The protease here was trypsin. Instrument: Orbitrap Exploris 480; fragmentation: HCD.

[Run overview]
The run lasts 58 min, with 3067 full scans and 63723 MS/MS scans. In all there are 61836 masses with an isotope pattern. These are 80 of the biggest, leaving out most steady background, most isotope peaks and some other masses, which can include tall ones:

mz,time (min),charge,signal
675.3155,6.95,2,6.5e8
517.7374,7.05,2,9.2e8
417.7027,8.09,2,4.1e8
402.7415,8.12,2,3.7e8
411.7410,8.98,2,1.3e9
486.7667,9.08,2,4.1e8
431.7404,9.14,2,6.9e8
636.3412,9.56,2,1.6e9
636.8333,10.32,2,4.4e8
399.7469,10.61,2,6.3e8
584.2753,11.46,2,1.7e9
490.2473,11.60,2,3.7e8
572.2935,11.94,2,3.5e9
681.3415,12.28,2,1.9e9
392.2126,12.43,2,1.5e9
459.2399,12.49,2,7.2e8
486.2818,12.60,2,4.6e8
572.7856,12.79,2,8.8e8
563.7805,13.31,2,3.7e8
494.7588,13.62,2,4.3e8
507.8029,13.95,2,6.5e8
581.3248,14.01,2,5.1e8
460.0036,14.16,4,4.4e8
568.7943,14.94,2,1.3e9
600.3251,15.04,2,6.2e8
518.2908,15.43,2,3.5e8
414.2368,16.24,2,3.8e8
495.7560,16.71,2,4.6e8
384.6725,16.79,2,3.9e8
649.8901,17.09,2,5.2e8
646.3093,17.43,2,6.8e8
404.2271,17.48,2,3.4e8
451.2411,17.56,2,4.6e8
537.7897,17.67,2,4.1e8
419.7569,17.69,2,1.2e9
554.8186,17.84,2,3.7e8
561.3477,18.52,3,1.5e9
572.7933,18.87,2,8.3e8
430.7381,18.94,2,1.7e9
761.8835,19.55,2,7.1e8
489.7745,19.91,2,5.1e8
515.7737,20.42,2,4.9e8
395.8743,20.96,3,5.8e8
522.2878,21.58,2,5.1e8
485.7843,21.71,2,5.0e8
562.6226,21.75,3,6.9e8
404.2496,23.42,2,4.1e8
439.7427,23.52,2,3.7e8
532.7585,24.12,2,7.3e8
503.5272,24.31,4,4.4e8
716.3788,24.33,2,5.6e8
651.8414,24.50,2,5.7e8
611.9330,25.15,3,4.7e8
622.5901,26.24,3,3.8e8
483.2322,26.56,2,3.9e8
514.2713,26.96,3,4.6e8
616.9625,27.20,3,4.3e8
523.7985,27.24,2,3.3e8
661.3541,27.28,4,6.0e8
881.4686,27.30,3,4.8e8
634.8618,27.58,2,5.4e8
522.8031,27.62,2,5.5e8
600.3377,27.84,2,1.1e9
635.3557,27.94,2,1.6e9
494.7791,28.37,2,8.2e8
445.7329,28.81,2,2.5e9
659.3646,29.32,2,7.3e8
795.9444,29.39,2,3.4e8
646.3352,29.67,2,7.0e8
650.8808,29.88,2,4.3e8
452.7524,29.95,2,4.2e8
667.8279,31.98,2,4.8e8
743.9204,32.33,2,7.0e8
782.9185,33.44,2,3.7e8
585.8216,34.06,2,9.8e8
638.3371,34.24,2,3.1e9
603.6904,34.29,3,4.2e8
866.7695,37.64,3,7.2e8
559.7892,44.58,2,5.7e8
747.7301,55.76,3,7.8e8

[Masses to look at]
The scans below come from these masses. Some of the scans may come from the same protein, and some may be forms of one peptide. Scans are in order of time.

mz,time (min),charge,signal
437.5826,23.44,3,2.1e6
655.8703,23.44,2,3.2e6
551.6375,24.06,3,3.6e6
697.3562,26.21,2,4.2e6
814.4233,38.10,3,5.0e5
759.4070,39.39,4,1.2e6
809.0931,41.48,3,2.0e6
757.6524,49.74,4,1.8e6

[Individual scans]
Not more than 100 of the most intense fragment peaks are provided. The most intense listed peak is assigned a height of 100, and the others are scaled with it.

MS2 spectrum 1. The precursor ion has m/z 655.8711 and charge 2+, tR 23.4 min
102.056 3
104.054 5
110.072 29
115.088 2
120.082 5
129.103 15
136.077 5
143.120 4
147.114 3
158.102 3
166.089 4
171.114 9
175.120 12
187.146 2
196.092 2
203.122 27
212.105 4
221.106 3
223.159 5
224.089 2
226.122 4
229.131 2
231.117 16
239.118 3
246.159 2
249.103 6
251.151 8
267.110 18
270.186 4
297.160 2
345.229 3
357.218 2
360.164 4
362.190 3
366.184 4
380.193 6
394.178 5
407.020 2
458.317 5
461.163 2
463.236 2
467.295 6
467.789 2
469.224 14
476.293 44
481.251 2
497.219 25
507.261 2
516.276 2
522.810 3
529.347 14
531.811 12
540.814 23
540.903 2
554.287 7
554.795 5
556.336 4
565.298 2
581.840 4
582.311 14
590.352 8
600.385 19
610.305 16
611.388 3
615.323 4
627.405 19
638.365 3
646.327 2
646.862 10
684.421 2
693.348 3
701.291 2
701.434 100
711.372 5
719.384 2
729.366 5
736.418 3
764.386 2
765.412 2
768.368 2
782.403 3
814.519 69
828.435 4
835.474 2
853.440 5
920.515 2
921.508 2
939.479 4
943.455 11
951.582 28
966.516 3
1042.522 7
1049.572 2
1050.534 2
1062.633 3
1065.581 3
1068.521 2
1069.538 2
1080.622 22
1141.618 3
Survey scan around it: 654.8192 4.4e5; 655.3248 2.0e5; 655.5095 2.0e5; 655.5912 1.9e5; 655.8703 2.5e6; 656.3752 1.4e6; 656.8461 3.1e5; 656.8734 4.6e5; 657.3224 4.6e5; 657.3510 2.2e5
Identified fragments: 175.120 (y(1) +R), 246.159 (y(2) +A), 345.229 (y(3) +V), 458.317 (y(4) +L), 529.347 (y(5) +A), 600.385 (y(6) +A), 701.434 (y(7) +T), 814.519 (y(8) +L), 951.582 (y(9) +H), 476.293 (y(9)^2), 1080.622 (y(10) +E), 540.814 (y(10)^2), 590.352 (y(11)^2 +V), 231.117 (b(2) +MV), 360.164 (b(3) +E), 497.219 (b(4) +H), 610.305 (b(5) +L), 966.516 (b(9)), 1065.581 (b(10) +V), 229.131 (y(2)-NH3), 531.811 (y(10)-H2O^2), 581.840 (y(11)-NH3^2), 693.348 (b(6)-H2O), 764.386 (b(7)-H2O), 203.122 (a(2)), 469.224 (a(4)), 582.311 (a(5)), 646.862 (parent-H2O^2), 143.120 (int(VA-CO)), 171.114 (int(VA)), 223.159 (int(HL-CO)), 251.151 (int(HL)), 267.110 (int(EH)), 357.218 (int(LTAA)), 380.193 (int(EHL)), 102.056 (imm E), 104.054 (imm M), 110.072 (imm H)
Peptide matches:
  MVEHLTAALVAR: confident, 99%
Source protein: MBL fold hydrolase (C3Y92_17855, A0A4P6HS45, Solidesulfovibrio carbinolicus)

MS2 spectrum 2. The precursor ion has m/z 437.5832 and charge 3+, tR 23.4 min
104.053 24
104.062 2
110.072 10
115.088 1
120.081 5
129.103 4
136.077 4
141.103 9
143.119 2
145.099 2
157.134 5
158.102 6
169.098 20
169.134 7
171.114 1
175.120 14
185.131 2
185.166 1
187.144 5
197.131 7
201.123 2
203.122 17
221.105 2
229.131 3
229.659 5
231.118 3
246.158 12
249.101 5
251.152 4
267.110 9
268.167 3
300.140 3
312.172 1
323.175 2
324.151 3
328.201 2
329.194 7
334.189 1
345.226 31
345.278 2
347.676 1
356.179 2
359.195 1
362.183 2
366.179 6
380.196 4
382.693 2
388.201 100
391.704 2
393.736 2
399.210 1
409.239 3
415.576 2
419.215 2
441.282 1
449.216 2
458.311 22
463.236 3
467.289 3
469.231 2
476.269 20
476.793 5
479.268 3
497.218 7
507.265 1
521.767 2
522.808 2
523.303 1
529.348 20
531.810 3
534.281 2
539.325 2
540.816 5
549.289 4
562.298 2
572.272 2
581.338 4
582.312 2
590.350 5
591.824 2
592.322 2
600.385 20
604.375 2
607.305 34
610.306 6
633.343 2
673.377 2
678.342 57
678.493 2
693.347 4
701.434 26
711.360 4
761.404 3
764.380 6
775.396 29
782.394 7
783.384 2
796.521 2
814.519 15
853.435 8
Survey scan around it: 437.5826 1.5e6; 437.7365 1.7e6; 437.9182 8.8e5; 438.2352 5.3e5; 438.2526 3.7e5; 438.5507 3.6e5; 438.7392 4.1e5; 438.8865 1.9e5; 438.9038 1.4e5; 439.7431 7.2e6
The same neutral mass as scan 1, in a different charge state and at about the same time. Shared peaks include that scan's y(3), y(4), y(5), y(6), y(7), y(8), y(10)^2 and y(11)^2.
Identified fragments: 175.120 (y(1) +R), 246.158 (y(2) +A), 345.226 (y(3) +V), 458.311 (y(4) +L), 229.659 (y(4)^2), 529.348 (y(5) +A), 600.385 (y(6) +A), 701.434 (y(7) +T), 814.519 (y(8) +L), 540.816 (y(10)^2 +EH), 590.350 (y(11)^2 +V), 231.118 (b(2) +MV), 497.218 (b(4) +EH), 610.306 (b(5) +L), 711.360 (b(6) +T), 356.179 (b(6)^2), 782.394 (b(7) +A), 853.435 (b(8) +A), 229.131 (y(2)-NH3), 328.201 (y(3)-NH3), 441.282 (y(4)-NH3), 467.289 (y(9)-H2O^2), 531.810 (y(10)-H2O^2), 581.338 (y(11)-H2O^2), 693.347 (b(6)-H2O), 764.380 (b(7)-H2O), 382.693 (b(7)-H2O^2), 203.122 (a(2)), 582.312 (a(5)), 362.183 (int(EHL-H2O)), 366.179 (int(VEH)), 380.196 (int(EHL)), 104.053 (imm M), 110.072 (imm H)
Peptide matches:
  MVEHLTAALVAR: confident, 99%
Source protein: MBL fold hydrolase (C3Y92_17855, A0A4P6HS45, Solidesulfovibrio carbinolicus)
Probable co-eluting peptide: VPAMFGPR, charge 2, m/z 437.74; its peaks: 197.131 (b(2)), 268.167 (b(3)), 329.194 (y(3)), 399.210 (b(4)), 607.305 (y(5)), 678.342 (y(6)), 775.396 (y(7))

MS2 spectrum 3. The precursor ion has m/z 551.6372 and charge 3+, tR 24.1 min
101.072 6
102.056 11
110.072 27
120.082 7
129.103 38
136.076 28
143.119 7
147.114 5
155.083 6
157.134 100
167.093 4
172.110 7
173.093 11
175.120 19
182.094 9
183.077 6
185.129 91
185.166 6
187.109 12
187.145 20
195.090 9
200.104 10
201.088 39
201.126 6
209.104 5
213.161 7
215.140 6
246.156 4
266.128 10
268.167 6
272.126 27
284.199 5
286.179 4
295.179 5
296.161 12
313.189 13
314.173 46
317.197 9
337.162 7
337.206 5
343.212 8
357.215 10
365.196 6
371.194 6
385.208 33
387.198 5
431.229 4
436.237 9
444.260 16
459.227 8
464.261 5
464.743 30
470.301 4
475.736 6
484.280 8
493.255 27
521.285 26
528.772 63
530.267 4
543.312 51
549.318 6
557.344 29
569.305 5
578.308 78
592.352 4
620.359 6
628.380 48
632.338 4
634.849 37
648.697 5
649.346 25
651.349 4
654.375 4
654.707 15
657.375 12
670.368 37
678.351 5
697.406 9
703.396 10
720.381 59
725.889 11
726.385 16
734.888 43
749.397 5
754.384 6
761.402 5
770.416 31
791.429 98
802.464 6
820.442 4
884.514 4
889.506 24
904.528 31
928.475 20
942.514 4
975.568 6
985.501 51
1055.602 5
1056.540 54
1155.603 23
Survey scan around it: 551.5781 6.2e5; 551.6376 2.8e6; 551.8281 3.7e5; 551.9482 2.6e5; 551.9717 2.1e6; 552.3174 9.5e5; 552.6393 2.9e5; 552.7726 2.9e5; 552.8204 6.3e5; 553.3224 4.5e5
Identified fragments: 175.120 (y(1) +R), 246.156 (y(2) +A), 317.197 (y(3) +A), 464.261 (y(4) +F), 521.285 (y(5) +G), 649.346 (y(6) +Q), 720.381 (y(7) +A), 791.429 (y(8) +A), 928.475 (y(9) +H), 464.743 (y(9)^2), 985.501 (y(10) +G), 493.255 (y(10)^2), 1056.540 (y(11) +A), 528.772 (y(11)^2), 1155.603 (y(12) +V), 578.308 (y(12)^2), 634.849 (y(13)^2 +I), 670.368 (y(14)^2 +A), 734.888 (y(15)^2 +E), 770.416 (y(16)^2 +A), 185.129 (b(2) +LA), 314.173 (b(3) +E), 385.208 (b(4) +A), 725.889 (y(15)-H2O^2), 726.385 (y(15)-NH3^2), 761.402 (y(16)-H2O^2), 296.161 (b(3)-H2O), 157.134 (a(2)), 286.179 (a(3)), 357.215 (a(4)), 167.093 (int(GH-CO)), 172.110 (int(AQ-CO)), 173.093 (int(AE-CO)), 183.077 (int(AE-H2O)), 185.166 (int(IV-CO)), 195.090 (int(GH)), 200.104 (int(AQ)), 201.088 (int(AE)), 209.104 (int(HA)), 213.161 (int(IV)), 266.128 (int(AGH)), 272.126 (int(AEA)), 284.199 (int(AIV)), 337.162 (int(AGHA)), 365.196 (int(VAGH)), 101.072 (imm Q), 102.056 (imm E), 110.072 (imm H), 120.082 (imm F)
Peptide matches:
  LAEAIVAGHAAQGFAAR: confident, 99%
Source protein: MBL fold hydrolase (C3Y92_17855, A0A4P6HS45, Solidesulfovibrio carbinolicus)

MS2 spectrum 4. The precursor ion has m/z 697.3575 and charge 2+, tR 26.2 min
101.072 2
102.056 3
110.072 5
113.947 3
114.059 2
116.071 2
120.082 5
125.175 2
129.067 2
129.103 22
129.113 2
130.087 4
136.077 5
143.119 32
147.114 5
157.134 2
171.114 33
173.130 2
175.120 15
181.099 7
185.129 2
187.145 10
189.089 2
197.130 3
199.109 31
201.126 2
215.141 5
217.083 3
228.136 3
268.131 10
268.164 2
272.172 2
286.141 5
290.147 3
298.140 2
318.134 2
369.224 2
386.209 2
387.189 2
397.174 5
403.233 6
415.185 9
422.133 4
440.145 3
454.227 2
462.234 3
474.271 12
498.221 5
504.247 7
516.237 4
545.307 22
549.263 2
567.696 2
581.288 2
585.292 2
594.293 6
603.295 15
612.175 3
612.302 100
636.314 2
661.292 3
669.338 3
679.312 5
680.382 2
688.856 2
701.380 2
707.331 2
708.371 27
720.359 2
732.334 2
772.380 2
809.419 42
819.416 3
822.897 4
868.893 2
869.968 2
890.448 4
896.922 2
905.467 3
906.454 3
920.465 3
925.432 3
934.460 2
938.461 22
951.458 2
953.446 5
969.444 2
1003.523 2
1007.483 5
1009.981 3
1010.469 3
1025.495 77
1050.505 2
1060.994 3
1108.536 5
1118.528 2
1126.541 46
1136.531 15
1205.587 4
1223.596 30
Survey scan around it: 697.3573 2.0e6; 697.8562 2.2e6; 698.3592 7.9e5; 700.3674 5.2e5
Identified fragments: 175.120 (y(1) +R), 290.147 (y(2) +D), 403.233 (y(3) +L), 474.271 (y(4) +A), 545.307 (y(5) +A), 708.371 (y(6) +Y), 809.419 (y(7) +T), 938.461 (y(8) +E), 1025.495 (y(9) +S), 1126.541 (y(10) +T), 1223.596 (y(11) +P), 612.302 (y(11)^2), 171.114 (b(2) +GL), 268.164 (b(3) +P), 585.292 (b(6) +TSE), 386.209 (y(3)-NH3), 1007.483 (y(9)-H2O), 504.247 (y(9)-H2O^2), 1108.536 (y(10)-H2O), 1205.587 (y(11)-H2O), 603.295 (y(11)-H2O^2), 143.119 (a(2)), 157.134 (int(AL-CO)), 181.099 (int(PT-H2O)), 185.129 (int(AL)), 189.089 (int(TS)), 199.109 (int(PT)), 217.083 (int(SE)), 268.131 (int(PTS-H2O)), 286.141 (int(PTS)), 415.185 (int(PTSE)), 102.056 (imm E), 129.113 (imm R), 136.077 (imm Y)
Peptide matches:
  GLPTSETYAALDR: confident, 99%
Source protein: MBL fold hydrolase (C3Y92_17855, A0A4P6HS45, Solidesulfovibrio carbinolicus)

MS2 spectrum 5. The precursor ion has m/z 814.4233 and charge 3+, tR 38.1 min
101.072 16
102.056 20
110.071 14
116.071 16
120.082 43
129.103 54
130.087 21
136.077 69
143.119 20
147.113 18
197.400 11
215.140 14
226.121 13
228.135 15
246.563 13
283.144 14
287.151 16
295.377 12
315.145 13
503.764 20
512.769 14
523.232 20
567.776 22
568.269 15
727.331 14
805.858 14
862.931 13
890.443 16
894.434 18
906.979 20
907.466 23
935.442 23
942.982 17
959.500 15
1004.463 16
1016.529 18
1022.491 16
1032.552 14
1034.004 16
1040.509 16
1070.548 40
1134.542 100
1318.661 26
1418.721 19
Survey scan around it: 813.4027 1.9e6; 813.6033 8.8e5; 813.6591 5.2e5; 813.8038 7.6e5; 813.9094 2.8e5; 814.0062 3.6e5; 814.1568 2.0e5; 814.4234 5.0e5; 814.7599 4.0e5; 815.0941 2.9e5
Identified fragments: 1134.542 (y(10)), 567.776 (y(10)^2), 1318.661 (y(12) +AL), 906.979 (y(17)^2), 315.145 (b(2) +QW), 1070.548 (y(10)-CH4SO), 101.072 (a(1)), 287.151 (a(2)), 283.144 (int(PAN)), 110.071 (imm H), 120.082 (imm F)
Peptide matches:
  QWATAAPANLVALPFVSM[Oxidation]HGSTR: tentative, 60%
Source protein: MBL fold hydrolase (C3Y92_17855, A0A4P6HS45, Solidesulfovibrio carbinolicus), if the peptide is right

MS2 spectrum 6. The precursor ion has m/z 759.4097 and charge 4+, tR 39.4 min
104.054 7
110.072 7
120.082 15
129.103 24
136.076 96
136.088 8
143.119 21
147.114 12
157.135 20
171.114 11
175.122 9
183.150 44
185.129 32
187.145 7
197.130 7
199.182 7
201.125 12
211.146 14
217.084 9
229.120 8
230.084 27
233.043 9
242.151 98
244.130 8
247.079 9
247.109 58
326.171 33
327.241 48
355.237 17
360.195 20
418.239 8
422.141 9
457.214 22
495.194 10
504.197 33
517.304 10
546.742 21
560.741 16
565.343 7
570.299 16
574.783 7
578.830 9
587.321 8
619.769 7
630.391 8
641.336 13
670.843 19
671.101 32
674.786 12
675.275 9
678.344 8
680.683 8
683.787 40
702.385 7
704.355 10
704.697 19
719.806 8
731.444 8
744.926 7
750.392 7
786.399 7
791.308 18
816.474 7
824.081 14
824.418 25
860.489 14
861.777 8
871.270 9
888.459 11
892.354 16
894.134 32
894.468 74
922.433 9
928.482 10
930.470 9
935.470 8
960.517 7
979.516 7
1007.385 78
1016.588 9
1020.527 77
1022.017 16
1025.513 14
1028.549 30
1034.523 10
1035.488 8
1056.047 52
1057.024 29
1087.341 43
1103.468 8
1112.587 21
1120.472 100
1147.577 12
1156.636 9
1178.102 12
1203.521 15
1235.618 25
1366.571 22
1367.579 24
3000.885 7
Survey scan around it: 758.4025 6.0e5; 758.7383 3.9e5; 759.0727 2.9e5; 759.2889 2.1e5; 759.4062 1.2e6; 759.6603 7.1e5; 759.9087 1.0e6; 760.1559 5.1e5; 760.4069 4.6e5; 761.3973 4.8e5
Identified fragments: 175.122 (y(1) +R), 418.239 (y(4) +AAT), 517.304 (y(5) +V), 630.391 (y(6) +I), 816.474 (y(7) +W), 1028.549 (y(9) +PD), 1156.636 (y(10) +K), 578.830 (y(10)^2), 928.482 (y(16)^2), 1020.527 (y(18)^2 +PS), 680.683 (y(18)^3), 1056.047 (y(19)^2 +A), 704.355 (y(19)^3), 1112.587 (y(20)^2 +I), 1178.102 (y(21)^2 +M), 1235.618 (y(22)^2 +D), 824.081 (y(22)^3), 861.777 (y(23)^3 +I), 894.134 (y(24)^3 +P), 185.129 (b(2) +LA), 242.151 (b(3) +G), 355.237 (b(4) +L), 157.135 (a(2)), 327.241 (a(4)), 244.130 (int(AAT)), 326.171 (int(PID)), 457.214 (int(PIDM)), 570.299 (int(PIDMI)), 641.336 (int(PIDMIA)), 104.054 (imm M), 110.072 (imm H), 136.076 (imm Y), 824.418 (y(22)^3 13C), 894.468 (y(24)^3 13C)
Peptide matches:
  LAGLPIDMIAPSHGQVYDKPDWIVAATR: confident, 99%
Source protein: MBL fold hydrolase (C3Y92_17855, A0A4P6HS45, Solidesulfovibrio carbinolicus)

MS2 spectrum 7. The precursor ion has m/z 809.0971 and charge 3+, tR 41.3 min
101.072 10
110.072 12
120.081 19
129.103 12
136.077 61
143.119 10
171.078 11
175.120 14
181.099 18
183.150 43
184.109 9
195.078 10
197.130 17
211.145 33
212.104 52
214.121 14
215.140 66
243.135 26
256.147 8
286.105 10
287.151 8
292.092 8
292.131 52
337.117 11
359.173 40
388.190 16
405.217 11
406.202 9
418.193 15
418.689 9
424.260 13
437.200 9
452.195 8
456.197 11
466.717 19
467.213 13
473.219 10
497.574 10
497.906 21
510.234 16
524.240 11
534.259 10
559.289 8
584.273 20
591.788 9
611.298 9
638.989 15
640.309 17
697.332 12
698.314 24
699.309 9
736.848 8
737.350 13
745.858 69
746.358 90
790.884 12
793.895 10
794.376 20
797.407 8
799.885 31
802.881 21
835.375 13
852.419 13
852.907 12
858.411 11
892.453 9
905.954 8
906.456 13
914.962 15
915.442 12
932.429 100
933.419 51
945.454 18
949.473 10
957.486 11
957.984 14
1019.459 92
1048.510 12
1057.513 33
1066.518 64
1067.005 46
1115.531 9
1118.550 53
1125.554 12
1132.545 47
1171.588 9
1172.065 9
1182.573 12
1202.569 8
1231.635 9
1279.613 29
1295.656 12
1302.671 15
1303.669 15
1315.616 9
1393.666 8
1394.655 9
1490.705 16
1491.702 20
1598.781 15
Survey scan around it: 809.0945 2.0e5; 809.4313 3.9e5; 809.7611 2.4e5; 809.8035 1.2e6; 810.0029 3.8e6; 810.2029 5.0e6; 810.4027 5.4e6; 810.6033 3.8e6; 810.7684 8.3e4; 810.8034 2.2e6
Identified fragments: 175.120 (y(1) +R), 1118.550 (y(10)), 1231.635 (y(11) +L), 1302.671 (y(12) +A), 797.407 (b(8)), 611.298 (b(6)-H2O), 101.072 (a(1)), 287.151 (a(2)), 110.072 (imm H), 120.081 (imm F), 1303.669 (y(12) 13C)
Peptide matches:
  QWATAAPANLVALPFVSMHGSTR: tentative, 60%
Source protein: MBL fold hydrolase (C3Y92_17855, A0A4P6HS45, Solidesulfovibrio carbinolicus), if the peptide is right
Probable co-eluting peptide: EIYQPWHTFKDNVGISTDPIVNPNFISPHNFMMR, charge 5, m/z 809.80; its peaks: 243.135 (b(2)), 406.202 (b(3)), 437.200 (y(3)), 534.259 (b(4)), 584.273 (y(4)), 698.314 (y(5)), 835.375 (y(6)), 932.429 (y(7)), 1019.459 (y(8)), 1132.545 (y(9)), 1202.569 (b(9)), 1279.613 (y(10)), 1393.666 (y(11))

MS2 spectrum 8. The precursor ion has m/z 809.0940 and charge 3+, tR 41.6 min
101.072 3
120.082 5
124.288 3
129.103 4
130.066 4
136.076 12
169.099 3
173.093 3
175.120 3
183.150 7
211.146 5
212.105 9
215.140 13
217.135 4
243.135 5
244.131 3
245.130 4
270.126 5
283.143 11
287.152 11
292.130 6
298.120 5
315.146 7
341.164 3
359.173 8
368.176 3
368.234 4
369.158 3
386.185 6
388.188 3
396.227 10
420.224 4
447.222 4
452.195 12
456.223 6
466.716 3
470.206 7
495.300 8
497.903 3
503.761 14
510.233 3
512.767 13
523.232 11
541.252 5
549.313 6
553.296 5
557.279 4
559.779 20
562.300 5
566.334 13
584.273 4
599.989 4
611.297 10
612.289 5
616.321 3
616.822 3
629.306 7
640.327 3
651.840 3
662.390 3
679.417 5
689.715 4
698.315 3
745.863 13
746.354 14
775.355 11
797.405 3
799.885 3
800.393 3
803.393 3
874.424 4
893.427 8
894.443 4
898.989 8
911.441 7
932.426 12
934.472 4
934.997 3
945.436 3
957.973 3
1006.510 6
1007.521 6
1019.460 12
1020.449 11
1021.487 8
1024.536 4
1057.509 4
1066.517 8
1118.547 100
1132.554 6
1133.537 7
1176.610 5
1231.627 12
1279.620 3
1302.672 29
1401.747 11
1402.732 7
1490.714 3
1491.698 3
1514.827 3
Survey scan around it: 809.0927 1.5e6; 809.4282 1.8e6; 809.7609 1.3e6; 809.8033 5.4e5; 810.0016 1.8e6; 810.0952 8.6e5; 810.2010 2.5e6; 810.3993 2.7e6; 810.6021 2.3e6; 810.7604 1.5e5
Identified fragments: 175.120 (y(1) +R), 420.224 (y(4) +GST), 557.279 (y(5) +H), 775.355 (y(7) +SM), 388.188 (y(7)^2), 874.424 (y(8) +V), 1021.487 (y(9) +F), 1118.547 (y(10) +P), 559.779 (y(10)^2), 1231.627 (y(11) +L), 616.321 (y(11)^2), 1302.672 (y(12) +A), 651.840 (y(12)^2), 1401.747 (y(13) +V), 1514.827 (y(14) +L), 898.989 (y(17)^2 +PAN), 315.146 (b(2) +QW), 386.185 (b(3) +A), 629.306 (b(6) +TAA), 797.405 (b(8) +PA), 911.441 (b(9) +N), 1024.536 (b(10) +L), 298.120 (b(2)-NH3), 368.176 (b(3)-H2O), 369.158 (b(3)-NH3), 470.206 (b(4)-NH3), 541.252 (b(5)-NH3), 611.297 (b(6)-H2O), 612.289 (b(6)-NH3), 893.427 (b(9)-H2O), 1006.510 (b(10)-H2O), 1176.610 (b(12)-H2O), 101.072 (a(1)), 287.152 (a(2)), 169.099 (int(AP)), 173.093 (int(AT)), 183.150 (int(LP-CO)), 211.146 (int(LP)), 217.135 (int(PF-CO)), 244.131 (int(ATA)), 245.130 (int(PF)), 283.143 (int(PAN)), 341.164 (int(WAT-H2O)), 359.173 (int(WAT)), 396.227 (int(PANL)), 566.334 (int(PANLVA)), 120.082 (imm F), 616.822 (y(11)^2 13C), 1007.521 (b(10)-H2O 13C)
Peptide matches:
  QWATAAPANLVALPFVSMHGSTR: confident, 99%
Source protein: MBL fold hydrolase (C3Y92_17855, A0A4P6HS45, Solidesulfovibrio carbinolicus)
Probable co-eluting peptide: EIYQPWHTFKDNVGISTDPIVNPNFISPHNFMMR, charge 5, m/z 809.80; its peaks: 243.135 (b(2)), 584.273 (y(4)), 698.315 (y(5)), 932.426 (y(7)), 1019.460 (y(8)), 1132.554 (y(9)), 1279.620 (y(10)), 1490.714 (y(12))

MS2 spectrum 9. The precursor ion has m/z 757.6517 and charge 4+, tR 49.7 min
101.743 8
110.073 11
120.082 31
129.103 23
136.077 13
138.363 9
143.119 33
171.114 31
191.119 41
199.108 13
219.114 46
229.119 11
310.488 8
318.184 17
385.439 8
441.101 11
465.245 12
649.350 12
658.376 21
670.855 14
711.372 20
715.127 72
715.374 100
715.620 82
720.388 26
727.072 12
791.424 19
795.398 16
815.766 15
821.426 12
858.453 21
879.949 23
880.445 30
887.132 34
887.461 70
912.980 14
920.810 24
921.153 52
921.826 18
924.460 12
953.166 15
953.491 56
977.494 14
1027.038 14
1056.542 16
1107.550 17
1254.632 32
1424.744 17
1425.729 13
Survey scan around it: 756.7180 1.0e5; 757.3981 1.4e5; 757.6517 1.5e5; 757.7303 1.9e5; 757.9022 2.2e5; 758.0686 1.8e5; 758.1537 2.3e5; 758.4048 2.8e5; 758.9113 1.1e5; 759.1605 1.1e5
Relative to scan 3, this peptide measures about 1374.69 Da heavier. The peaks in common include that scan's y(6), y(7), y(8) and y(11).
Identified fragments: 649.350 (y(6)), 720.388 (y(7) +A), 791.424 (y(8) +A), 1056.542 (y(11) +AGH), 727.072 (y(22)^3), 887.132 (y(26)^3), 920.810 (y(27)^3 +T), 953.166 (y(28)^3 +P), 715.127 (y(28)^4), 171.114 (b(2) +GL), 880.445 (b(17)^2), 143.119 (a(2)), 110.073 (imm H), 120.082 (imm F), 136.077 (imm Y), 715.374 (y(28)^4 13C), 715.620 (y(28)^4 13C2), 887.461 (y(26)^3 13C), 921.153 (y(27)^3 13C)
Peptide matches:
  GLPTSETYAALDRLAEAIVAGHAAQGFAAR: fairly confident, 90%
Source protein: MBL fold hydrolase (C3Y92_17855, A0A4P6HS45, Solidesulfovibrio carbinolicus)
Probable co-eluting peptide: AFVETGQLGIFTNAYFLGGHK, charge 3, m/z 757.40; its peaks: 219.114 (b(2)), 318.184 (b(3)), 658.376 (y(6)), 1254.632 (y(11)), 1424.744 (y(13))

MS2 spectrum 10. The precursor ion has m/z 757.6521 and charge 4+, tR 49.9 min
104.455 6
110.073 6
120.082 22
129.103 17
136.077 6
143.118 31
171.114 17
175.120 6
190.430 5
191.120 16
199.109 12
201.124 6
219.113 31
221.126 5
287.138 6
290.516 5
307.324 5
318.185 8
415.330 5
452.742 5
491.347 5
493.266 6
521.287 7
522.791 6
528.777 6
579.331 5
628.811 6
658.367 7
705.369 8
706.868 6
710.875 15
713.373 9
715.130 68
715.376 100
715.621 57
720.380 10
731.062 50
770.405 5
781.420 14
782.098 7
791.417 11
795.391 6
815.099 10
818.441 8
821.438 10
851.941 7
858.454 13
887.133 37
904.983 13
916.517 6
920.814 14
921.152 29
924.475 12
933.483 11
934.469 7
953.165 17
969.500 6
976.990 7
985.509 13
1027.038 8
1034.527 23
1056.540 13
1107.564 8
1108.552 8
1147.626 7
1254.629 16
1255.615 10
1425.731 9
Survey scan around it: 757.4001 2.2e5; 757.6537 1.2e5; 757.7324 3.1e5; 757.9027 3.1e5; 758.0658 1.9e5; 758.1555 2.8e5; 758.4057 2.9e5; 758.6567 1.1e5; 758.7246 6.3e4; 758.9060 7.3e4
Same precursor as scan 9 and at about the same time. Shared peaks include that scan's b(2), y(7), y(8), y(11), y(26)^3, y(27)^3, y(28)^3 and y(28)^4.
Identified fragments: 175.120 (y(1) +R), 521.287 (y(5)), 720.380 (y(7) +AQ), 791.417 (y(8) +A), 985.509 (y(10) +GH), 1056.540 (y(11) +A), 528.777 (y(11)^2), 770.405 (y(16)^2), 904.983 (y(18)^2 +RL), 781.420 (y(23)^3), 815.099 (y(24)^3 +T), 887.133 (y(26)^3 +SE), 920.814 (y(27)^3 +T), 953.165 (y(28)^3 +P), 715.130 (y(28)^4), 171.114 (b(2) +GL), 818.441 (y(17)-NH3^2), 143.118 (a(2)), 110.073 (imm H), 120.082 (imm F), 136.077 (imm Y), 715.376 (y(28)^4 13C), 715.621 (y(28)^4 13C2), 921.152 (y(27)^3 13C)
Peptide matches:
  GLPTSETYAALDRLAEAIVAGHAAQGFAAR: fairly confident, 90%
Source protein: MBL fold hydrolase (C3Y92_17855, A0A4P6HS45, Solidesulfovibrio carbinolicus)
Probable co-eluting peptide: AFVETGQLGIFTNAYFLGGHK, charge 3, m/z 757.40; its peaks: 219.113 (b(2)), 318.185 (b(3)), 658.367 (y(6)), 821.438 (y(7)), 1107.564 (y(10)), 1254.629 (y(11))

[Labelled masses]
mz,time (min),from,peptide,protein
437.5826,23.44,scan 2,MVEHLTAALVAR,MBL fold hydrolase (A0A4P6HS45)
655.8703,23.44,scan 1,MVEHLTAALVAR,MBL fold hydrolase (A0A4P6HS45)
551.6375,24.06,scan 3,LAEAIVAGHAAQGFAAR,MBL fold hydrolase (A0A4P6HS45)
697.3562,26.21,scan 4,GLPTSETYAALDR,MBL fold hydrolase (A0A4P6HS45)
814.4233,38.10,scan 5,QWATAAPANLVALPFVSM[Oxidation]HGSTR (uncertain),"MBL fold hydrolase (A0A4P6HS45), if the peptide is right"
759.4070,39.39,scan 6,LAGLPIDMIAPSHGQVYDKPDWIVAATR,MBL fold hydrolase (A0A4P6HS45)
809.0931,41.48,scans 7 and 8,QWATAAPANLVALPFVSMHGSTR,MBL fold hydrolase (A0A4P6HS45)
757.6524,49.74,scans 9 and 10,GLPTSETYAALDRLAEAIVAGHAAQGFAAR,MBL fold hydrolase (A0A4P6HS45)

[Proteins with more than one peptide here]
- Scans 1, 2, 3, 4, 6, 8, 9 and 10: 6 peptides of MBL fold hydrolase (C3Y92_17855, A0A4P6HS45, Solidesulfovibrio carbinolicus). These scans cover residues 208-258, 260-271 and 365-394 of its 396 residues. Scans 5 and 7 may belong here too.